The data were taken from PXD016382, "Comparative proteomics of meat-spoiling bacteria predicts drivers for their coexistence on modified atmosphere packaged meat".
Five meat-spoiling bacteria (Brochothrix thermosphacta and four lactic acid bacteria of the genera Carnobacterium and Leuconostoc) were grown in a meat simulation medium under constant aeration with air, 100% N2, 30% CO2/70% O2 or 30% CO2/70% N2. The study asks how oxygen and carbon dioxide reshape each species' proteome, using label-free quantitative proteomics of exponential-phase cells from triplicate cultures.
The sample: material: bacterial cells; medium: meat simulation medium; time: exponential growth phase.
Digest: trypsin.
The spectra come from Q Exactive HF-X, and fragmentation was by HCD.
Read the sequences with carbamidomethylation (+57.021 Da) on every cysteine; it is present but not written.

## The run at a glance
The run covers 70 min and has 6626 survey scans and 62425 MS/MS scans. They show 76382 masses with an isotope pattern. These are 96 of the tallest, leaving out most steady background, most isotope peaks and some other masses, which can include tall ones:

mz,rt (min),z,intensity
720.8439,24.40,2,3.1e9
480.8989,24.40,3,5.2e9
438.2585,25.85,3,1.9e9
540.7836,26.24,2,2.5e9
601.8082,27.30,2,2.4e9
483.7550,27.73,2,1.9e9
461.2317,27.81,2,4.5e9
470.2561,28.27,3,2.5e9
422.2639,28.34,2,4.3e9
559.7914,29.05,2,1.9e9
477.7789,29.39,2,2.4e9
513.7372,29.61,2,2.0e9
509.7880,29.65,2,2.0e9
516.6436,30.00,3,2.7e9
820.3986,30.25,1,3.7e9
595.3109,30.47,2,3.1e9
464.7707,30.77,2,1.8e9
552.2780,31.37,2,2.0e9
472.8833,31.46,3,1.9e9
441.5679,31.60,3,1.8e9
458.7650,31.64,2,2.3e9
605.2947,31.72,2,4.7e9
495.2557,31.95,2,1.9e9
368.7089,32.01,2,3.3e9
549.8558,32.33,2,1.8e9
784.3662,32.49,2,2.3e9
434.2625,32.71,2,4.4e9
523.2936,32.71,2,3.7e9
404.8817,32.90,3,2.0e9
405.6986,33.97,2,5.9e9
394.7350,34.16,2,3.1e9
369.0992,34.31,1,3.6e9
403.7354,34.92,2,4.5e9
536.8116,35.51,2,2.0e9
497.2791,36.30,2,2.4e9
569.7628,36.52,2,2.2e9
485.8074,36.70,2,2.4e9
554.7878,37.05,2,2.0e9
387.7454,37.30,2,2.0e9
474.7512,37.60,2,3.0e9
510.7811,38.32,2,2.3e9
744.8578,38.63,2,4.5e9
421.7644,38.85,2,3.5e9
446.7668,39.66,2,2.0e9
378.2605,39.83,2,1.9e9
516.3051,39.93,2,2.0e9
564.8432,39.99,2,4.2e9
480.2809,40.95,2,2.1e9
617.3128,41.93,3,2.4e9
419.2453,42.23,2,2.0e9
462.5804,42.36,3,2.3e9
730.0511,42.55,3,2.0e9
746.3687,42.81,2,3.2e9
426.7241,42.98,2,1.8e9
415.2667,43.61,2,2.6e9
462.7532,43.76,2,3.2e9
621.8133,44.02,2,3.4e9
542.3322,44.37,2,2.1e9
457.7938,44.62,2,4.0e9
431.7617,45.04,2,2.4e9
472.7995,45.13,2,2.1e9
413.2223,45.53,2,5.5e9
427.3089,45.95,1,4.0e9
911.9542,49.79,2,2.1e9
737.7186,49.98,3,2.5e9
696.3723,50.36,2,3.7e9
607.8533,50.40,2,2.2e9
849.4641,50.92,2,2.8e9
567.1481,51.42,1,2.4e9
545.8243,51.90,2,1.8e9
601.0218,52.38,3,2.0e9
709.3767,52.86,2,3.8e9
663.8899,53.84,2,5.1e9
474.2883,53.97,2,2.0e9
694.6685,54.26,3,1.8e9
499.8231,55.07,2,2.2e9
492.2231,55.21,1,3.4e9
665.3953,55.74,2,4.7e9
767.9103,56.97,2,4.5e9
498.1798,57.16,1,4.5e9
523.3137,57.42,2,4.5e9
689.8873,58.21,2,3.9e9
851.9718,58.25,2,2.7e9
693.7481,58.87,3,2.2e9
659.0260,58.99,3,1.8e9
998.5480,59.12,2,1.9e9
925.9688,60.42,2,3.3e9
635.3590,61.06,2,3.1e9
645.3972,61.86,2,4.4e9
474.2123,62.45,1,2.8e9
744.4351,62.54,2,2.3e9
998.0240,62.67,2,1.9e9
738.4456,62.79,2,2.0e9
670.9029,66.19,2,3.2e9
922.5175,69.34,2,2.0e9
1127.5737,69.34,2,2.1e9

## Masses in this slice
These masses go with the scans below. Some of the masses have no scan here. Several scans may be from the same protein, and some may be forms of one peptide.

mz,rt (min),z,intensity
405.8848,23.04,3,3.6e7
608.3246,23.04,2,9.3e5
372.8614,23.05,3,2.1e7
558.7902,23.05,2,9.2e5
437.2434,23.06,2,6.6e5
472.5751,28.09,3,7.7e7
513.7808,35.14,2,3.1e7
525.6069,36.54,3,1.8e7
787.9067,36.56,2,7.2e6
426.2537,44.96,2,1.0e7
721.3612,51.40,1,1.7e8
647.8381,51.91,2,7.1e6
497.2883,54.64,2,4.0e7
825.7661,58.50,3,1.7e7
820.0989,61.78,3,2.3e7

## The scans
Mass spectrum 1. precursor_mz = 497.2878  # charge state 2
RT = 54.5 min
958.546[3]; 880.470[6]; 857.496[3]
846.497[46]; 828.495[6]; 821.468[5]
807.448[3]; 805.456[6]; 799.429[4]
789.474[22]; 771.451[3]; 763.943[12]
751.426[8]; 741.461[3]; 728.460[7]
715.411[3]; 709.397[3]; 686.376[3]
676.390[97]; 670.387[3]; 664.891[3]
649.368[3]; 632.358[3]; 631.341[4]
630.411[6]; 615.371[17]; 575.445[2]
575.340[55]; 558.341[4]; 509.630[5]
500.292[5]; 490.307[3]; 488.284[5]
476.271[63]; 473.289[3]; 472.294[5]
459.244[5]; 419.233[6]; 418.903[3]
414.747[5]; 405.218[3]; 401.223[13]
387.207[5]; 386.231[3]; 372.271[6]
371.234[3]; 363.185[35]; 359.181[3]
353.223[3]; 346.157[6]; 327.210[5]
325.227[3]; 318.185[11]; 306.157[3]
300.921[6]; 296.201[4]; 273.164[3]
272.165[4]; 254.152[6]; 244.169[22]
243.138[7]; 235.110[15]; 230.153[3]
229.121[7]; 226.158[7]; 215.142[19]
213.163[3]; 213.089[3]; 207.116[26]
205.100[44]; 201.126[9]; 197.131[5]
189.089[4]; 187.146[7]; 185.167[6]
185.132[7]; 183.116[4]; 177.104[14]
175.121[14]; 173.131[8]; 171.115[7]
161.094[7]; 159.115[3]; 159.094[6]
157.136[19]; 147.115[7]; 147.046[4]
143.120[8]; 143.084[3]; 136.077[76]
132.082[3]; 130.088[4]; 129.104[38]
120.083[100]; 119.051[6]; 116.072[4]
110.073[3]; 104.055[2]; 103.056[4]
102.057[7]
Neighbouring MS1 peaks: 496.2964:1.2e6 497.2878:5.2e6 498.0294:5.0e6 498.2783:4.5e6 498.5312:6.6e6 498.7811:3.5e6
Peak labels: y1+ +R 175.121, y3+ +GM 363.185, y4+ +I 476.271, y5+ +V 575.340, y6+ +T 676.390, y7+ +L 789.474, y8+ +G 846.497, b2+ +FG 205.100, b3+ +L 318.185, b4+ +T 419.233, y3-NH3+ 346.157, y4-NH3+ 459.244, y8-H2O++ 414.747, b4-H2O+ 401.223, b5-H2O+ 500.292, a2+ 177.104, precursor-H2O++ 488.284, int. GL-CO 143.120, int. GL 171.115, int. TV-CO 173.131, int. TV-H2O 183.116, int. VI-CO 185.167, int. LT-CO 187.146, int. LT-H2O 197.131, int. TV 201.126, int. VI 213.163, int. LT 215.142, int. GLT-H2O 254.152, int. GLT 272.165, int. GLTV 371.234, Imm-M 104.055, Imm-F 120.083
Matches:
- FGLTVIGMR | 0.99
From: TrkA family potassium uptake protein (RAK27_16575, A0AAW9K6M1)

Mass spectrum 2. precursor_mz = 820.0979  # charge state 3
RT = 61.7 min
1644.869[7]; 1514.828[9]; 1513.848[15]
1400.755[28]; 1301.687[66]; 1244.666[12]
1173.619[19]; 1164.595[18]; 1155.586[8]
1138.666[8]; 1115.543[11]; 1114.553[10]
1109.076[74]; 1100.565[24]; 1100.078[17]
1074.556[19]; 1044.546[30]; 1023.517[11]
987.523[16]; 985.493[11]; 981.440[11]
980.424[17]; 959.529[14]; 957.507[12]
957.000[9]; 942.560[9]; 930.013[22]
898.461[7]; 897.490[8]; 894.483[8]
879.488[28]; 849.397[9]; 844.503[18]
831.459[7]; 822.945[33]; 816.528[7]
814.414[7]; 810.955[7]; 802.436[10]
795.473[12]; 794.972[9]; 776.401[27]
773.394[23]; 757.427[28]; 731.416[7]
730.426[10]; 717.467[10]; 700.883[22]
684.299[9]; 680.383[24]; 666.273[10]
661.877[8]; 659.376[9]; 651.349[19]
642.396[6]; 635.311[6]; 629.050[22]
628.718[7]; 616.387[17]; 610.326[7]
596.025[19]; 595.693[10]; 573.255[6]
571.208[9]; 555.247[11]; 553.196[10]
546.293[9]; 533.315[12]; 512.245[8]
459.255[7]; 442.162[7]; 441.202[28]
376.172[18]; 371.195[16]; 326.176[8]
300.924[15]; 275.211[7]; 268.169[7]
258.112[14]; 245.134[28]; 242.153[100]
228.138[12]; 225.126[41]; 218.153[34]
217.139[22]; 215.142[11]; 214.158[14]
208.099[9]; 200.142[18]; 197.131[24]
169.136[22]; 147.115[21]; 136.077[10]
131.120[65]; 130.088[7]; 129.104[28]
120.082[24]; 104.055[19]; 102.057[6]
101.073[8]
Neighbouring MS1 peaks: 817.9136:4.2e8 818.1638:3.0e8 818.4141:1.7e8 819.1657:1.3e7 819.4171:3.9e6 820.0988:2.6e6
Peak labels: y1+ +K 147.115, y2+ +A 218.153, y5+ +RLE 616.387, y6+ +D 731.416, y7+ +L 844.503, y8+ +D 959.529, y9+ +D 1074.556, y10+ +V 1173.619, y11+ +A 1244.666, y12+ +G 1301.687, y12++ 651.349, y13+ +V 1400.755, y13++ 700.883, y14+ +L 1513.848, y14++ 757.427, y15+ +M 1644.869, y15++ 822.945, y16++ +L 879.488, y17++ +T 930.013, y18++ +D 987.523, y19++ +N 1044.546, y20++ +E 1109.076, b2+ +IQ 242.153, b3+ +E 371.195, b7+ 814.414, y1-H2O+ 129.104, y1-NH3+ 130.088, y2-H2O+ 200.142, y20-H2O++ 1100.078, y20-NH3++ 1100.565, y21-NH3++ 1164.595, b2-NH3+ 225.126, b6-NH3+ 684.299, a2+ 214.158, int. TL-H2O 197.131, int. TL 215.142, int. LM-CO 217.139, int. VGA 228.138, int. LM 245.134, int. QE 258.112, Imm-Q 101.073, Imm-E 102.057, Imm-M 104.055
Matches:
- IQENDTLMLVGAVDDLDRLEAK | 0.99
From: TrkA family potassium uptake protein (RAK27_16575, A0AAW9K6M1)

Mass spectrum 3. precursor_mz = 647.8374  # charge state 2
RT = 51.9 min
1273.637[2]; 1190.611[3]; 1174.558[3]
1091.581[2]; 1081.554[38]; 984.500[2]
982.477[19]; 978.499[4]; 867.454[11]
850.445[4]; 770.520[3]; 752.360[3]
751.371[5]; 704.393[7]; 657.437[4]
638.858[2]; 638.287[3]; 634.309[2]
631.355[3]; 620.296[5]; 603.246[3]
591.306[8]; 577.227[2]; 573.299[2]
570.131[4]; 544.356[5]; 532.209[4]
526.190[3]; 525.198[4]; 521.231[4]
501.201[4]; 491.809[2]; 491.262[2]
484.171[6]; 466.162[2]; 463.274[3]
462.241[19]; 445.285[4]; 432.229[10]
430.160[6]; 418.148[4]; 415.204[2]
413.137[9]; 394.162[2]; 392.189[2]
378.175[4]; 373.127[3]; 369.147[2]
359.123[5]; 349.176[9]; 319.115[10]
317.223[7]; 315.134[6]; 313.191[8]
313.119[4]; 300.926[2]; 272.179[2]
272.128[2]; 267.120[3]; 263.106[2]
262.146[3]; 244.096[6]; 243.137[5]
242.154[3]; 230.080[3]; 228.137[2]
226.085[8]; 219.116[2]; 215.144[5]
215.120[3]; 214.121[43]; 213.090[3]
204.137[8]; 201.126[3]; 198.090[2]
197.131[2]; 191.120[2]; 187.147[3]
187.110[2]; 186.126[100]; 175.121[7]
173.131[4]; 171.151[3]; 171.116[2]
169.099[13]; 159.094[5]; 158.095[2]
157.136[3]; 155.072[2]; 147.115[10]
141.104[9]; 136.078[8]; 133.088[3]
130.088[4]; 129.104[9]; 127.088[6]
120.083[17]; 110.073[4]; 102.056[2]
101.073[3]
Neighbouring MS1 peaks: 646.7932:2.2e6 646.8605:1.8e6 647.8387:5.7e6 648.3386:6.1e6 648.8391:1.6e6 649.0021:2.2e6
Peak labels: y1+ +K 147.115, y2+ +D 262.146, y3+ +S 349.176, y5+ +EL 591.306, y6+ +L 704.393, y7+ +Y 867.454, y8+ +D 982.477, y9+ +V 1081.554, b2+ +NV 214.121, b3+ +V 313.191, y1-H2O+ 129.104, y1-NH3+ 130.088, y5-H2O+ 573.299, a2+ 186.126, int. LS-CO 173.131, int. LS 201.126, int. LE 243.137, int. DYL 392.189, int. DYLE 521.231, Imm-E 102.056, Imm-Y 136.078
Matches:
- NVVDYLELSDK | 0.99
From: TrkA family potassium uptake protein (RAK27_16575, A0AAW9K6M1)

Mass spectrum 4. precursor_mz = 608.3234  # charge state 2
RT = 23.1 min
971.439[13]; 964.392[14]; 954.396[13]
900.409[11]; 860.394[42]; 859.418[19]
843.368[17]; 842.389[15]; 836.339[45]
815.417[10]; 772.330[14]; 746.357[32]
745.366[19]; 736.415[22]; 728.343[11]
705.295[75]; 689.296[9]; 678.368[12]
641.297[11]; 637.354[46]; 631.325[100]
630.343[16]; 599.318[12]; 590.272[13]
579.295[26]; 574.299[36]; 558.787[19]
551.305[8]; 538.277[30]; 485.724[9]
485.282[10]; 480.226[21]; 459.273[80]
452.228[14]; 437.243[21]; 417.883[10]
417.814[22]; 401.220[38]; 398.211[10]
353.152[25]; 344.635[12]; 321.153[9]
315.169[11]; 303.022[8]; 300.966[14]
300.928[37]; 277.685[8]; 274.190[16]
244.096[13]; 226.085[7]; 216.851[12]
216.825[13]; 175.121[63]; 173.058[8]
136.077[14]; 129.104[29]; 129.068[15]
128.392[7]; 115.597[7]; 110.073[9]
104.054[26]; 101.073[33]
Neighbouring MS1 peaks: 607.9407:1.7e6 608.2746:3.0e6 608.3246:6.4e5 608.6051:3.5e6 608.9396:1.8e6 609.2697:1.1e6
Peak labels: y1+ +R 175.121, y3+ +PE 401.220, y4+ +H 538.277, y5+ +V 637.354, y6+ +V 736.415, y7++ +H 437.243, y10++ +GAD 558.787, b5+ 480.226, b6+ +V 579.295, b7+ +V 678.368, b8+ +H 815.417, a2+ 129.104, a5+ 452.228, precursor-H2O++ 599.318, int. GAD 244.096, Imm-H 110.073
Matches:
- VGADHVVHPER | 0.99
From: TrkA family potassium uptake protein (RAK27_16575, A0AAW9K6M1)

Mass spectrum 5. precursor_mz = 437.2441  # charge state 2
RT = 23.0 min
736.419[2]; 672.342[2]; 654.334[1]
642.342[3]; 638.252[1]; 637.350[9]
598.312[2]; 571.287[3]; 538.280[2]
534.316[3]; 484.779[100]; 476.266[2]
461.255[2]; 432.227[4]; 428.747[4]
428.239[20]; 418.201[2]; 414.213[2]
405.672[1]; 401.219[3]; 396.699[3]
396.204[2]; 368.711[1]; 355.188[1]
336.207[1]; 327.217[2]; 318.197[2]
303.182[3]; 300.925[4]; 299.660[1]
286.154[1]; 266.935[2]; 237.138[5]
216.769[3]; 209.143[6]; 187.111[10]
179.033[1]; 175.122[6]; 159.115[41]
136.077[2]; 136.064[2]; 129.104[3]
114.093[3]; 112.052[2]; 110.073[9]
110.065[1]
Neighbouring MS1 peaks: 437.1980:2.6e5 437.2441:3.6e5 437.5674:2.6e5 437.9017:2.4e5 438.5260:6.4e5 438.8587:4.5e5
Compared with scan 4, this peptide measures about 342.16 Da lighter. The two peak together, so the shorter may have broken off the longer in the ion source. Shared peaks include that scan's y1+, y3+, y4+, y5+ and y6+. Moved by the same mass: scan 4's b6+ to 237.138 (b2+ here), b7+ to 336.207 (b3+ here).
Peak labels: y1+ +R 175.122, y3+ +PE 401.219, y4+ +H 538.280, y5+ +V 637.350, y6+ +V 736.419, y6++ 368.711, b2+ +HV 237.138, b3+ +V 336.207, y2-H2O+ 286.154, b3-H2O+ 318.197, a2+ 209.143, precursor-H2O++ 428.239, Imm-H 110.073
Matches:
- HVVHPER | 0.70
From: TrkA family potassium uptake protein (RAK27_16575, A0AAW9K6M1), if the peptide is right

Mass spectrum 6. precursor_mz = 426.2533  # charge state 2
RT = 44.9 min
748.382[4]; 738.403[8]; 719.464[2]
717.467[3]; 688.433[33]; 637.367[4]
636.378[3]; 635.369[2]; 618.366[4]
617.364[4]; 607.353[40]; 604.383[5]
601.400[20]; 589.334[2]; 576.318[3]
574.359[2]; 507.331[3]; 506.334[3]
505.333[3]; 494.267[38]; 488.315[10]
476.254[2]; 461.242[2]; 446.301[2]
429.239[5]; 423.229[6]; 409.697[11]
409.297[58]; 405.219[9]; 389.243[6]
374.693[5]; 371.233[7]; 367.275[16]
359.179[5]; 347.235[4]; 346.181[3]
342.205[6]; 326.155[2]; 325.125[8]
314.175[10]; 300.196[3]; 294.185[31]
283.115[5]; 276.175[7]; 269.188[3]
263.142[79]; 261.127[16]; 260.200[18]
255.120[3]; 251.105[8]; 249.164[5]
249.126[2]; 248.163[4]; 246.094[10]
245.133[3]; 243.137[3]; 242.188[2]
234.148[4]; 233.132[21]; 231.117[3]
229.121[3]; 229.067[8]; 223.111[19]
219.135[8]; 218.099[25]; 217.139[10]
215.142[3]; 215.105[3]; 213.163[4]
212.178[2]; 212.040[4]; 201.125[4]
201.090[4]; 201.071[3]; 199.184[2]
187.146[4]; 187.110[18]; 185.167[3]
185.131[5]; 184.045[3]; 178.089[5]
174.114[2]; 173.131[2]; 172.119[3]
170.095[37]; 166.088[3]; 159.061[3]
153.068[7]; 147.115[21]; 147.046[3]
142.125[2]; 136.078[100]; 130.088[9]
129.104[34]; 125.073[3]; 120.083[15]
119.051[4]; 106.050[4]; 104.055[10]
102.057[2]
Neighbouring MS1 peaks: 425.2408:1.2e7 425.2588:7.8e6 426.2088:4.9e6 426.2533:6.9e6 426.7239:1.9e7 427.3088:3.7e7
Peak labels: y1+ +K 147.115, y2+ +L 260.200, y3+ +E 389.243, y4+ +V 488.315, y5+ +L 601.400, y6+ +S 688.433, b2+ +YS 251.105, y1-H2O+ 129.104, y1-NH3+ 130.088, y2-H2O+ 242.188, y3-H2O+ 371.233, b3-H2O+ 346.181, a2+ 223.111, int. SLV 300.196, int. LVE 342.205, int. SLVE 429.239, Imm-E 102.057, Imm-Y 136.078
Matches:
- YSLVELK | 0.95
From: TrkA family potassium uptake protein (RAK27_16575, A0AAW9K6M1)

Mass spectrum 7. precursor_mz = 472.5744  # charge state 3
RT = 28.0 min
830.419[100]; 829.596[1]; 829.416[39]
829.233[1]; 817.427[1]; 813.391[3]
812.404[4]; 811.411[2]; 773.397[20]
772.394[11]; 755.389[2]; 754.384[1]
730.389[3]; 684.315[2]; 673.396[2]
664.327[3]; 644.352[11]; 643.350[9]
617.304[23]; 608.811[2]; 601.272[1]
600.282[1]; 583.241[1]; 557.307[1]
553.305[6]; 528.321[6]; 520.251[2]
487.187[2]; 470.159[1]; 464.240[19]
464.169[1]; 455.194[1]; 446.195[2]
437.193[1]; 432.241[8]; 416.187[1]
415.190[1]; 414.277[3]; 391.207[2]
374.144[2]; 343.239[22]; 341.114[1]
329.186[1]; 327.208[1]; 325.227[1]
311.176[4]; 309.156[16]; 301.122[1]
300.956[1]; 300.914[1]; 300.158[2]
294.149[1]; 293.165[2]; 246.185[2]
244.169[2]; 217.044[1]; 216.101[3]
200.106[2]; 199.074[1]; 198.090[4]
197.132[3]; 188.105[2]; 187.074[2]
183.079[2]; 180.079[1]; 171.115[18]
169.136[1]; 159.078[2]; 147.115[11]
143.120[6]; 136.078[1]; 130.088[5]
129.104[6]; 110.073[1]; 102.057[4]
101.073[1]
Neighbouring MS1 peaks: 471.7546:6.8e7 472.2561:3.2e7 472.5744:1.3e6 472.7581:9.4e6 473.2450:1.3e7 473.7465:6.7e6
Peak labels: y1+ +K 147.115, y6+ 673.396, y10++ 608.811, b2+ +AQ 200.106, y1-NH3+ 130.088, y10-NH3++ 600.282, y11-NH3++ 664.327, b2-NH3+ 183.079, Imm-E 102.057, Imm-H 110.073, Imm-Y 136.078
Matches:
- AQNEYHGQVLEK | 0.80
From: TrkA family potassium uptake protein (RAK27_16575, A0AAW9K6M1), if the peptide is right

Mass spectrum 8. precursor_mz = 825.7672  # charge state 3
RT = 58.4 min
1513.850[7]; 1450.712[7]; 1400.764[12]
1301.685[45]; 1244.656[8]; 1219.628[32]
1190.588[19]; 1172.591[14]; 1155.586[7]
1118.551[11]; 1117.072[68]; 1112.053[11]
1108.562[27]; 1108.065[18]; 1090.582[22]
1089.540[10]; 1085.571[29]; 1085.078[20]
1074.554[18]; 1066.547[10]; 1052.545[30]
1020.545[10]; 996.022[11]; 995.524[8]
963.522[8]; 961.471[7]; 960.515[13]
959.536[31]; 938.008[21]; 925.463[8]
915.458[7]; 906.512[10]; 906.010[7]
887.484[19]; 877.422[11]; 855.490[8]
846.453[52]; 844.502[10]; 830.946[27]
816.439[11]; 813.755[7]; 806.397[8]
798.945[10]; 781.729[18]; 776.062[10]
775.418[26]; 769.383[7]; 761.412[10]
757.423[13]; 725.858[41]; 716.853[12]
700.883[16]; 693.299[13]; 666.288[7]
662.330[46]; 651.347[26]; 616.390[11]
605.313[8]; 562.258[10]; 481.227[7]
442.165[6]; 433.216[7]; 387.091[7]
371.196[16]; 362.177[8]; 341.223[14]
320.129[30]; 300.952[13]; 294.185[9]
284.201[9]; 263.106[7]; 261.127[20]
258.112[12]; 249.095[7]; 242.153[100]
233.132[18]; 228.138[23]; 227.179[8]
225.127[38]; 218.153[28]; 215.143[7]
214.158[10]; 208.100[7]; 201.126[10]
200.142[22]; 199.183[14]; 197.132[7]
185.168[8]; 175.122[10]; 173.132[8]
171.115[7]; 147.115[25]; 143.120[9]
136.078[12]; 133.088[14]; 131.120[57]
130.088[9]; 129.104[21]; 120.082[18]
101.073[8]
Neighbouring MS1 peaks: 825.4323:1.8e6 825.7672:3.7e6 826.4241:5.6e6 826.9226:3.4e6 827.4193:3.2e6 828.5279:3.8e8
Peak labels: y1+ +K 147.115, y2+ +A 218.153, y5+ +RLE 616.390, y7+ +LD 844.502, y8+ +D 959.536, y9+ +D 1074.554, y11+ +AV 1244.656, y12+ +G 1301.685, y12++ 651.347, y13+ +V 1400.764, y13++ 700.883, y14+ +L 1513.850, y14++ 757.423, y15++ +M(ox) 830.946, y16++ +L 887.484, y17++ +T 938.008, y18++ +D 995.524, y19++ +N 1052.545, y20++ +E 1117.072, b2+ +IQ 242.153, b3+ +E 371.196, y1-H2O+ 129.104, y1-NH3+ 130.088, y2-H2O+ 200.142, y2-NH3+ 201.126, y15-CH4SO++ 798.945, y16-CH4SO++ 855.490, y17-CH4SO++ 906.010, y18-CH4SO++ 963.522, y19-CH4SO++ 1020.545, y20-H2O++ 1108.065, y20-NH3++ 1108.562, y21-NH3++ 1172.591, b2-NH3+ 225.127, b10-H2O+ 1155.586, a2+ 214.158, int. VGA 228.138, int. LVGA 341.223, int. TLM(ox) 362.177, Imm-Q 101.073, y17-CH4SO++ iso1 906.512, y18++ iso1 996.022
Matches:
- IQENDTLM(ox)LVGAVDDLDRLEAK at M+1 | 0.99
From: TrkA family potassium uptake protein (RAK27_16575, A0AAW9K6M1)

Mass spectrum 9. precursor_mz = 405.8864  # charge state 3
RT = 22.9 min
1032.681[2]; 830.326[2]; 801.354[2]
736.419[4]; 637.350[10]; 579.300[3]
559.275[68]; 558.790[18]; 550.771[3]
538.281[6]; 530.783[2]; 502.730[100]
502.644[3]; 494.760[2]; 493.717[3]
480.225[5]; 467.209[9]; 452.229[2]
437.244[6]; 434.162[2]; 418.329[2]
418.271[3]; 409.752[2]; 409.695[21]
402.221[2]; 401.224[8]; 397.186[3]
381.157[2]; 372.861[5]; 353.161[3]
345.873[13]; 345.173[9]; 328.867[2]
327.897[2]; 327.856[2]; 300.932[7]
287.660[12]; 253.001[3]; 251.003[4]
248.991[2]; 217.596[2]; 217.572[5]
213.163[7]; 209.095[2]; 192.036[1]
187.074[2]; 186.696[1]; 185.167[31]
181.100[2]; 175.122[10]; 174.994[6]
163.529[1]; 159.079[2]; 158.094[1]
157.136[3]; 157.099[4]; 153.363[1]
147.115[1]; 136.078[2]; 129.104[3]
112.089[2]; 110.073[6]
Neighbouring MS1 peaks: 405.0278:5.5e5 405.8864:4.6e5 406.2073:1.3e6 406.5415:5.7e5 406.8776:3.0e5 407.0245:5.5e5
The same neutral mass as scan 4, in a different charge state and at about the same time. Shared peaks include that scan's b6+, y1+, y3+, y4+, y5+, y6+, y7++ and y10++.
Peak labels: y1+ +R 175.122, y3+ +PE 401.224, y4+ +H 538.281, y5+ +V 637.350, y6+ +V 736.419, y7++ +H 437.244, y8++ +D 494.760, y10++ +GA 558.790, y10+++ 372.861, b2+ +VG 157.099, b5+ +ADH 480.225, b6+ +V 579.300, y1-NH3+ 158.094, a2+ 129.104, a5+ 452.229, Imm-H 110.073, Imm-R-NH3 112.089
Matches:
- VGADHVVHPER | 0.99
From: TrkA family potassium uptake protein (RAK27_16575, A0AAW9K6M1)

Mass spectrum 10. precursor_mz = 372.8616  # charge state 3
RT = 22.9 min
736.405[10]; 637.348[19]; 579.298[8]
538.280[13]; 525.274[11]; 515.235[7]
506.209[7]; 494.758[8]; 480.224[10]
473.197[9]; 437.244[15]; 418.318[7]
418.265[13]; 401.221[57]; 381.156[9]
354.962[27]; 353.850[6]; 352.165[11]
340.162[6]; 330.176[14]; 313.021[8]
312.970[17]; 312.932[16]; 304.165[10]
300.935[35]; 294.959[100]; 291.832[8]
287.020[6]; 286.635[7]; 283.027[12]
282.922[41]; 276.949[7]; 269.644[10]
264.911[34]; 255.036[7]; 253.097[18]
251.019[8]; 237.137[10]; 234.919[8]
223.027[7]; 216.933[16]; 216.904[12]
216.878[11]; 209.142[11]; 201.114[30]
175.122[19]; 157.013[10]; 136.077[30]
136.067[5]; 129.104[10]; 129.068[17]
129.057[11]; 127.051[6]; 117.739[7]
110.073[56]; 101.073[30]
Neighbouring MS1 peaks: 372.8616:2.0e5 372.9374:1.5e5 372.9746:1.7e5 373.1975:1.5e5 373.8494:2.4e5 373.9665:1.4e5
Relative to scan 4, this peptide measures about 99.07 Da lighter. The two peak together, so the shorter may have broken off the longer in the ion source. Shared peaks include that scan's y1+, y3+, y4+, y5+ and y7++. Shifted by that mass: scan 4's b5+ to 381.156 (b4+ here), b6+ to 480.224 (b5+ here), b7+ to 579.298 (b6+ here).
Peak labels: y1+ +R 175.122, y2+ +E 304.165, y3+ +P 401.221, y3++ 201.114, y4+ +H 538.280, y4++ 269.644, y5+ +V 637.348, y7++ +HV 437.244, y7+++ 291.832, y8++ +D 494.758, y8+++ 330.176, b2+ +GA 129.068, b4+ +DH 381.156, b5+ +V 480.224, b6+ +V 579.298, a2+ 101.073, int. DHV 352.165, Imm-H 110.073
Matches:
- GADHVVHPER | 0.99
From: TrkA family potassium uptake protein (RAK27_16575, A0AAW9K6M1)

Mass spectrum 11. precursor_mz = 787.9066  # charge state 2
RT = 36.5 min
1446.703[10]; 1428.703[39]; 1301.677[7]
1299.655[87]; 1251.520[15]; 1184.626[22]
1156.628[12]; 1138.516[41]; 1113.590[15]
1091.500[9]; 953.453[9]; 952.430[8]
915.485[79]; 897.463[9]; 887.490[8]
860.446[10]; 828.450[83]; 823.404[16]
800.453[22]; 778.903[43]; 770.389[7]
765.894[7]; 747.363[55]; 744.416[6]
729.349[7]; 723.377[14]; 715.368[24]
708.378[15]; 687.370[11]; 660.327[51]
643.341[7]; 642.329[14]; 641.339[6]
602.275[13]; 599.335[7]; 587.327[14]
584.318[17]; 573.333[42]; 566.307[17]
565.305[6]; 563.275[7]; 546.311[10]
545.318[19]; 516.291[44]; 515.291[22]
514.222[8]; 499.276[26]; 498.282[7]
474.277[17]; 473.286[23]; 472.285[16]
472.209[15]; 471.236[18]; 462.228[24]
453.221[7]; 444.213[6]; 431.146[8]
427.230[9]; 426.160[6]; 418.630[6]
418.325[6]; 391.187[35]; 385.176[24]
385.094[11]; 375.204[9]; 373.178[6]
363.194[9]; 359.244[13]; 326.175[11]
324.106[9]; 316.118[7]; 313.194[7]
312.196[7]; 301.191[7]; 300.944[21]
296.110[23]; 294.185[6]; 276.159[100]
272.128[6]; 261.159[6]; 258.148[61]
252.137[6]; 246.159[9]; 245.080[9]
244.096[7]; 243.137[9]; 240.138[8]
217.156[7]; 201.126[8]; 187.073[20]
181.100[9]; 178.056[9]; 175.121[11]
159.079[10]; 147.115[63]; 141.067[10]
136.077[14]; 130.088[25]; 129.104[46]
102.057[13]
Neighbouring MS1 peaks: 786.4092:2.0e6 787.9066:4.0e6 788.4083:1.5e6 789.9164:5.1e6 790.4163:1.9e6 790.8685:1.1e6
Peak labels: y1+ +K 147.115, y2+ +E 276.159, y3+ +D 391.187, y4+ +A 462.228, y5+ +T 563.275, y6+ +P 660.327, y7+ +S 747.363, y8+ +I 860.446, b4+ 471.236, b5+ +M 602.275, b6+ +I 715.368, b7+ +I 828.450, b8+ +S 915.485, b10+ +PT 1113.590, b11+ +A 1184.626, b12+ +D 1299.655, b13+ +E 1428.703, y1-H2O+ 129.104, y1-NH3+ 130.088, y2-H2O+ 258.148, y3-H2O+ 373.178, y4-H2O+ 444.213, y7-H2O+ 729.349, b4-H2O+ 453.221, b8-H2O+ 897.463, a6+ 687.370, a7+ 800.453, a8+ 887.490, a11+ 1156.628, precursor-H2O++ 778.903, int. AD-CO 159.079, int. AD 187.073, int. IS 201.126, int. DE 245.080, int. ADE 316.118, int. PTAD 385.176, int. PTADE 514.222, Imm-E 102.057
Matches:
- RGQEMIISPTADEK | 0.99
From: TrkA family potassium uptake protein (RAK27_16575, A0AAW9K6M1)

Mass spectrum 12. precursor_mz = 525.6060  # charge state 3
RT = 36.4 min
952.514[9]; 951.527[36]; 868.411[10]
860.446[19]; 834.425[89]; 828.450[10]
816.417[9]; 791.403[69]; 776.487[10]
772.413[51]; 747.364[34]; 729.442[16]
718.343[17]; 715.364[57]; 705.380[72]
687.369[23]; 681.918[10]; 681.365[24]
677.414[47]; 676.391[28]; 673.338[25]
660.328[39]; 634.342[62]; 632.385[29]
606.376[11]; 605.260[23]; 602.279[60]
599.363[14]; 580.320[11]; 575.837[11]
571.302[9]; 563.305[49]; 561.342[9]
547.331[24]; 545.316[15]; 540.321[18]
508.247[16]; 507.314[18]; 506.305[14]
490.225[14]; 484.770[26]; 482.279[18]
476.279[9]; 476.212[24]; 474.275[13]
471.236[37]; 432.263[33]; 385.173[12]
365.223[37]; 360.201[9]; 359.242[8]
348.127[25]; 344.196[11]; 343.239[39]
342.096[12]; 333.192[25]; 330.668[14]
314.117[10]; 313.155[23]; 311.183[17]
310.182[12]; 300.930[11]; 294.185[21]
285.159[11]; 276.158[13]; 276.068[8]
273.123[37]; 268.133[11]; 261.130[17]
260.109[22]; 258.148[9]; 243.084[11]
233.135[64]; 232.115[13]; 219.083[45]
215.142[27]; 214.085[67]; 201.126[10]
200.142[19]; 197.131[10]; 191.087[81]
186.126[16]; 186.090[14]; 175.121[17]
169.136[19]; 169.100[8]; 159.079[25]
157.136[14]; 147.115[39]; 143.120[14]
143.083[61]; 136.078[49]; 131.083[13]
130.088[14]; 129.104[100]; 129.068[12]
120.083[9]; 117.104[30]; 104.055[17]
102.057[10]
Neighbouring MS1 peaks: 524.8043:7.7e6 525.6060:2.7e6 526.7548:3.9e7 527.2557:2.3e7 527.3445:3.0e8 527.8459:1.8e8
Same neutral mass as scan 11, at another charge and at about the same time. Shared peaks include scan 11's b5+, b6+, b7+, y1+, y2+, y6+, y7+ and y8+.
Peak labels: y1+ +K 147.115, y2+ +E 276.158, y6+ 660.328, y6++ 330.668, y7+ +S 747.364, y8+ +I 860.446, b4+ 471.236, b5+ +M 602.279, b6+ +I 715.364, b7+ +I 828.450, y1-H2O+ 129.104, y1-NH3+ 130.088, y2-H2O+ 258.148, a6+ 687.369, Imm-E 102.057, Imm-M 104.055
Matches:
- RGQEMIISPTADEK | 0.90
From: TrkA family potassium uptake protein (RAK27_16575, A0AAW9K6M1)

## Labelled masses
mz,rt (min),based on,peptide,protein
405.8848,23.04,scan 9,VGADHVVHPER,TrkA family potassium uptake protein (A0AAW9K6M1)
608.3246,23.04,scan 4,VGADHVVHPER,TrkA family potassium uptake protein (A0AAW9K6M1)
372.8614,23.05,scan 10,GADHVVHPER,TrkA family potassium uptake protein (A0AAW9K6M1)
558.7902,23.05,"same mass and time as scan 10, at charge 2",GADHVVHPER,TrkA family potassium uptake protein (A0AAW9K6M1)
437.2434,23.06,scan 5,HVVHPER (uncertain),"TrkA family potassium uptake protein (A0AAW9K6M1), if the peptide is right"
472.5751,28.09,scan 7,AQNEYHGQVLEK (uncertain),"TrkA family potassium uptake protein (A0AAW9K6M1), if the peptide is right"
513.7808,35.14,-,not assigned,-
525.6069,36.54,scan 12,RGQEMIISPTADEK,TrkA family potassium uptake protein (A0AAW9K6M1)
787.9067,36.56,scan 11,RGQEMIISPTADEK,TrkA family potassium uptake protein (A0AAW9K6M1)
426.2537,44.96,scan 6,YSLVELK,TrkA family potassium uptake protein (A0AAW9K6M1)
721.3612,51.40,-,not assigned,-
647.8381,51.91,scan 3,NVVDYLELSDK,TrkA family potassium uptake protein (A0AAW9K6M1)
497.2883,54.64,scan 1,FGLTVIGMR,TrkA family potassium uptake protein (A0AAW9K6M1)
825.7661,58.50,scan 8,IQENDTLM(ox)LVGAVDDLDRLEAK at M+1,TrkA family potassium uptake protein (A0AAW9K6M1)
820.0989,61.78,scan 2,IQENDTLMLVGAVDDLDRLEAK,TrkA family potassium uptake protein (A0AAW9K6M1)

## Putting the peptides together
- Scans 1, 2, 3, 4, 6, 8, 9, 10, 11 and 12: 7 peptides of TrkA family potassium uptake protein (RAK27_16575, A0AAW9K6M1). These scans cover residues 112-122, 136-153 and 173-217 of its 219 residues. Scans 5 and 7 may belong here too.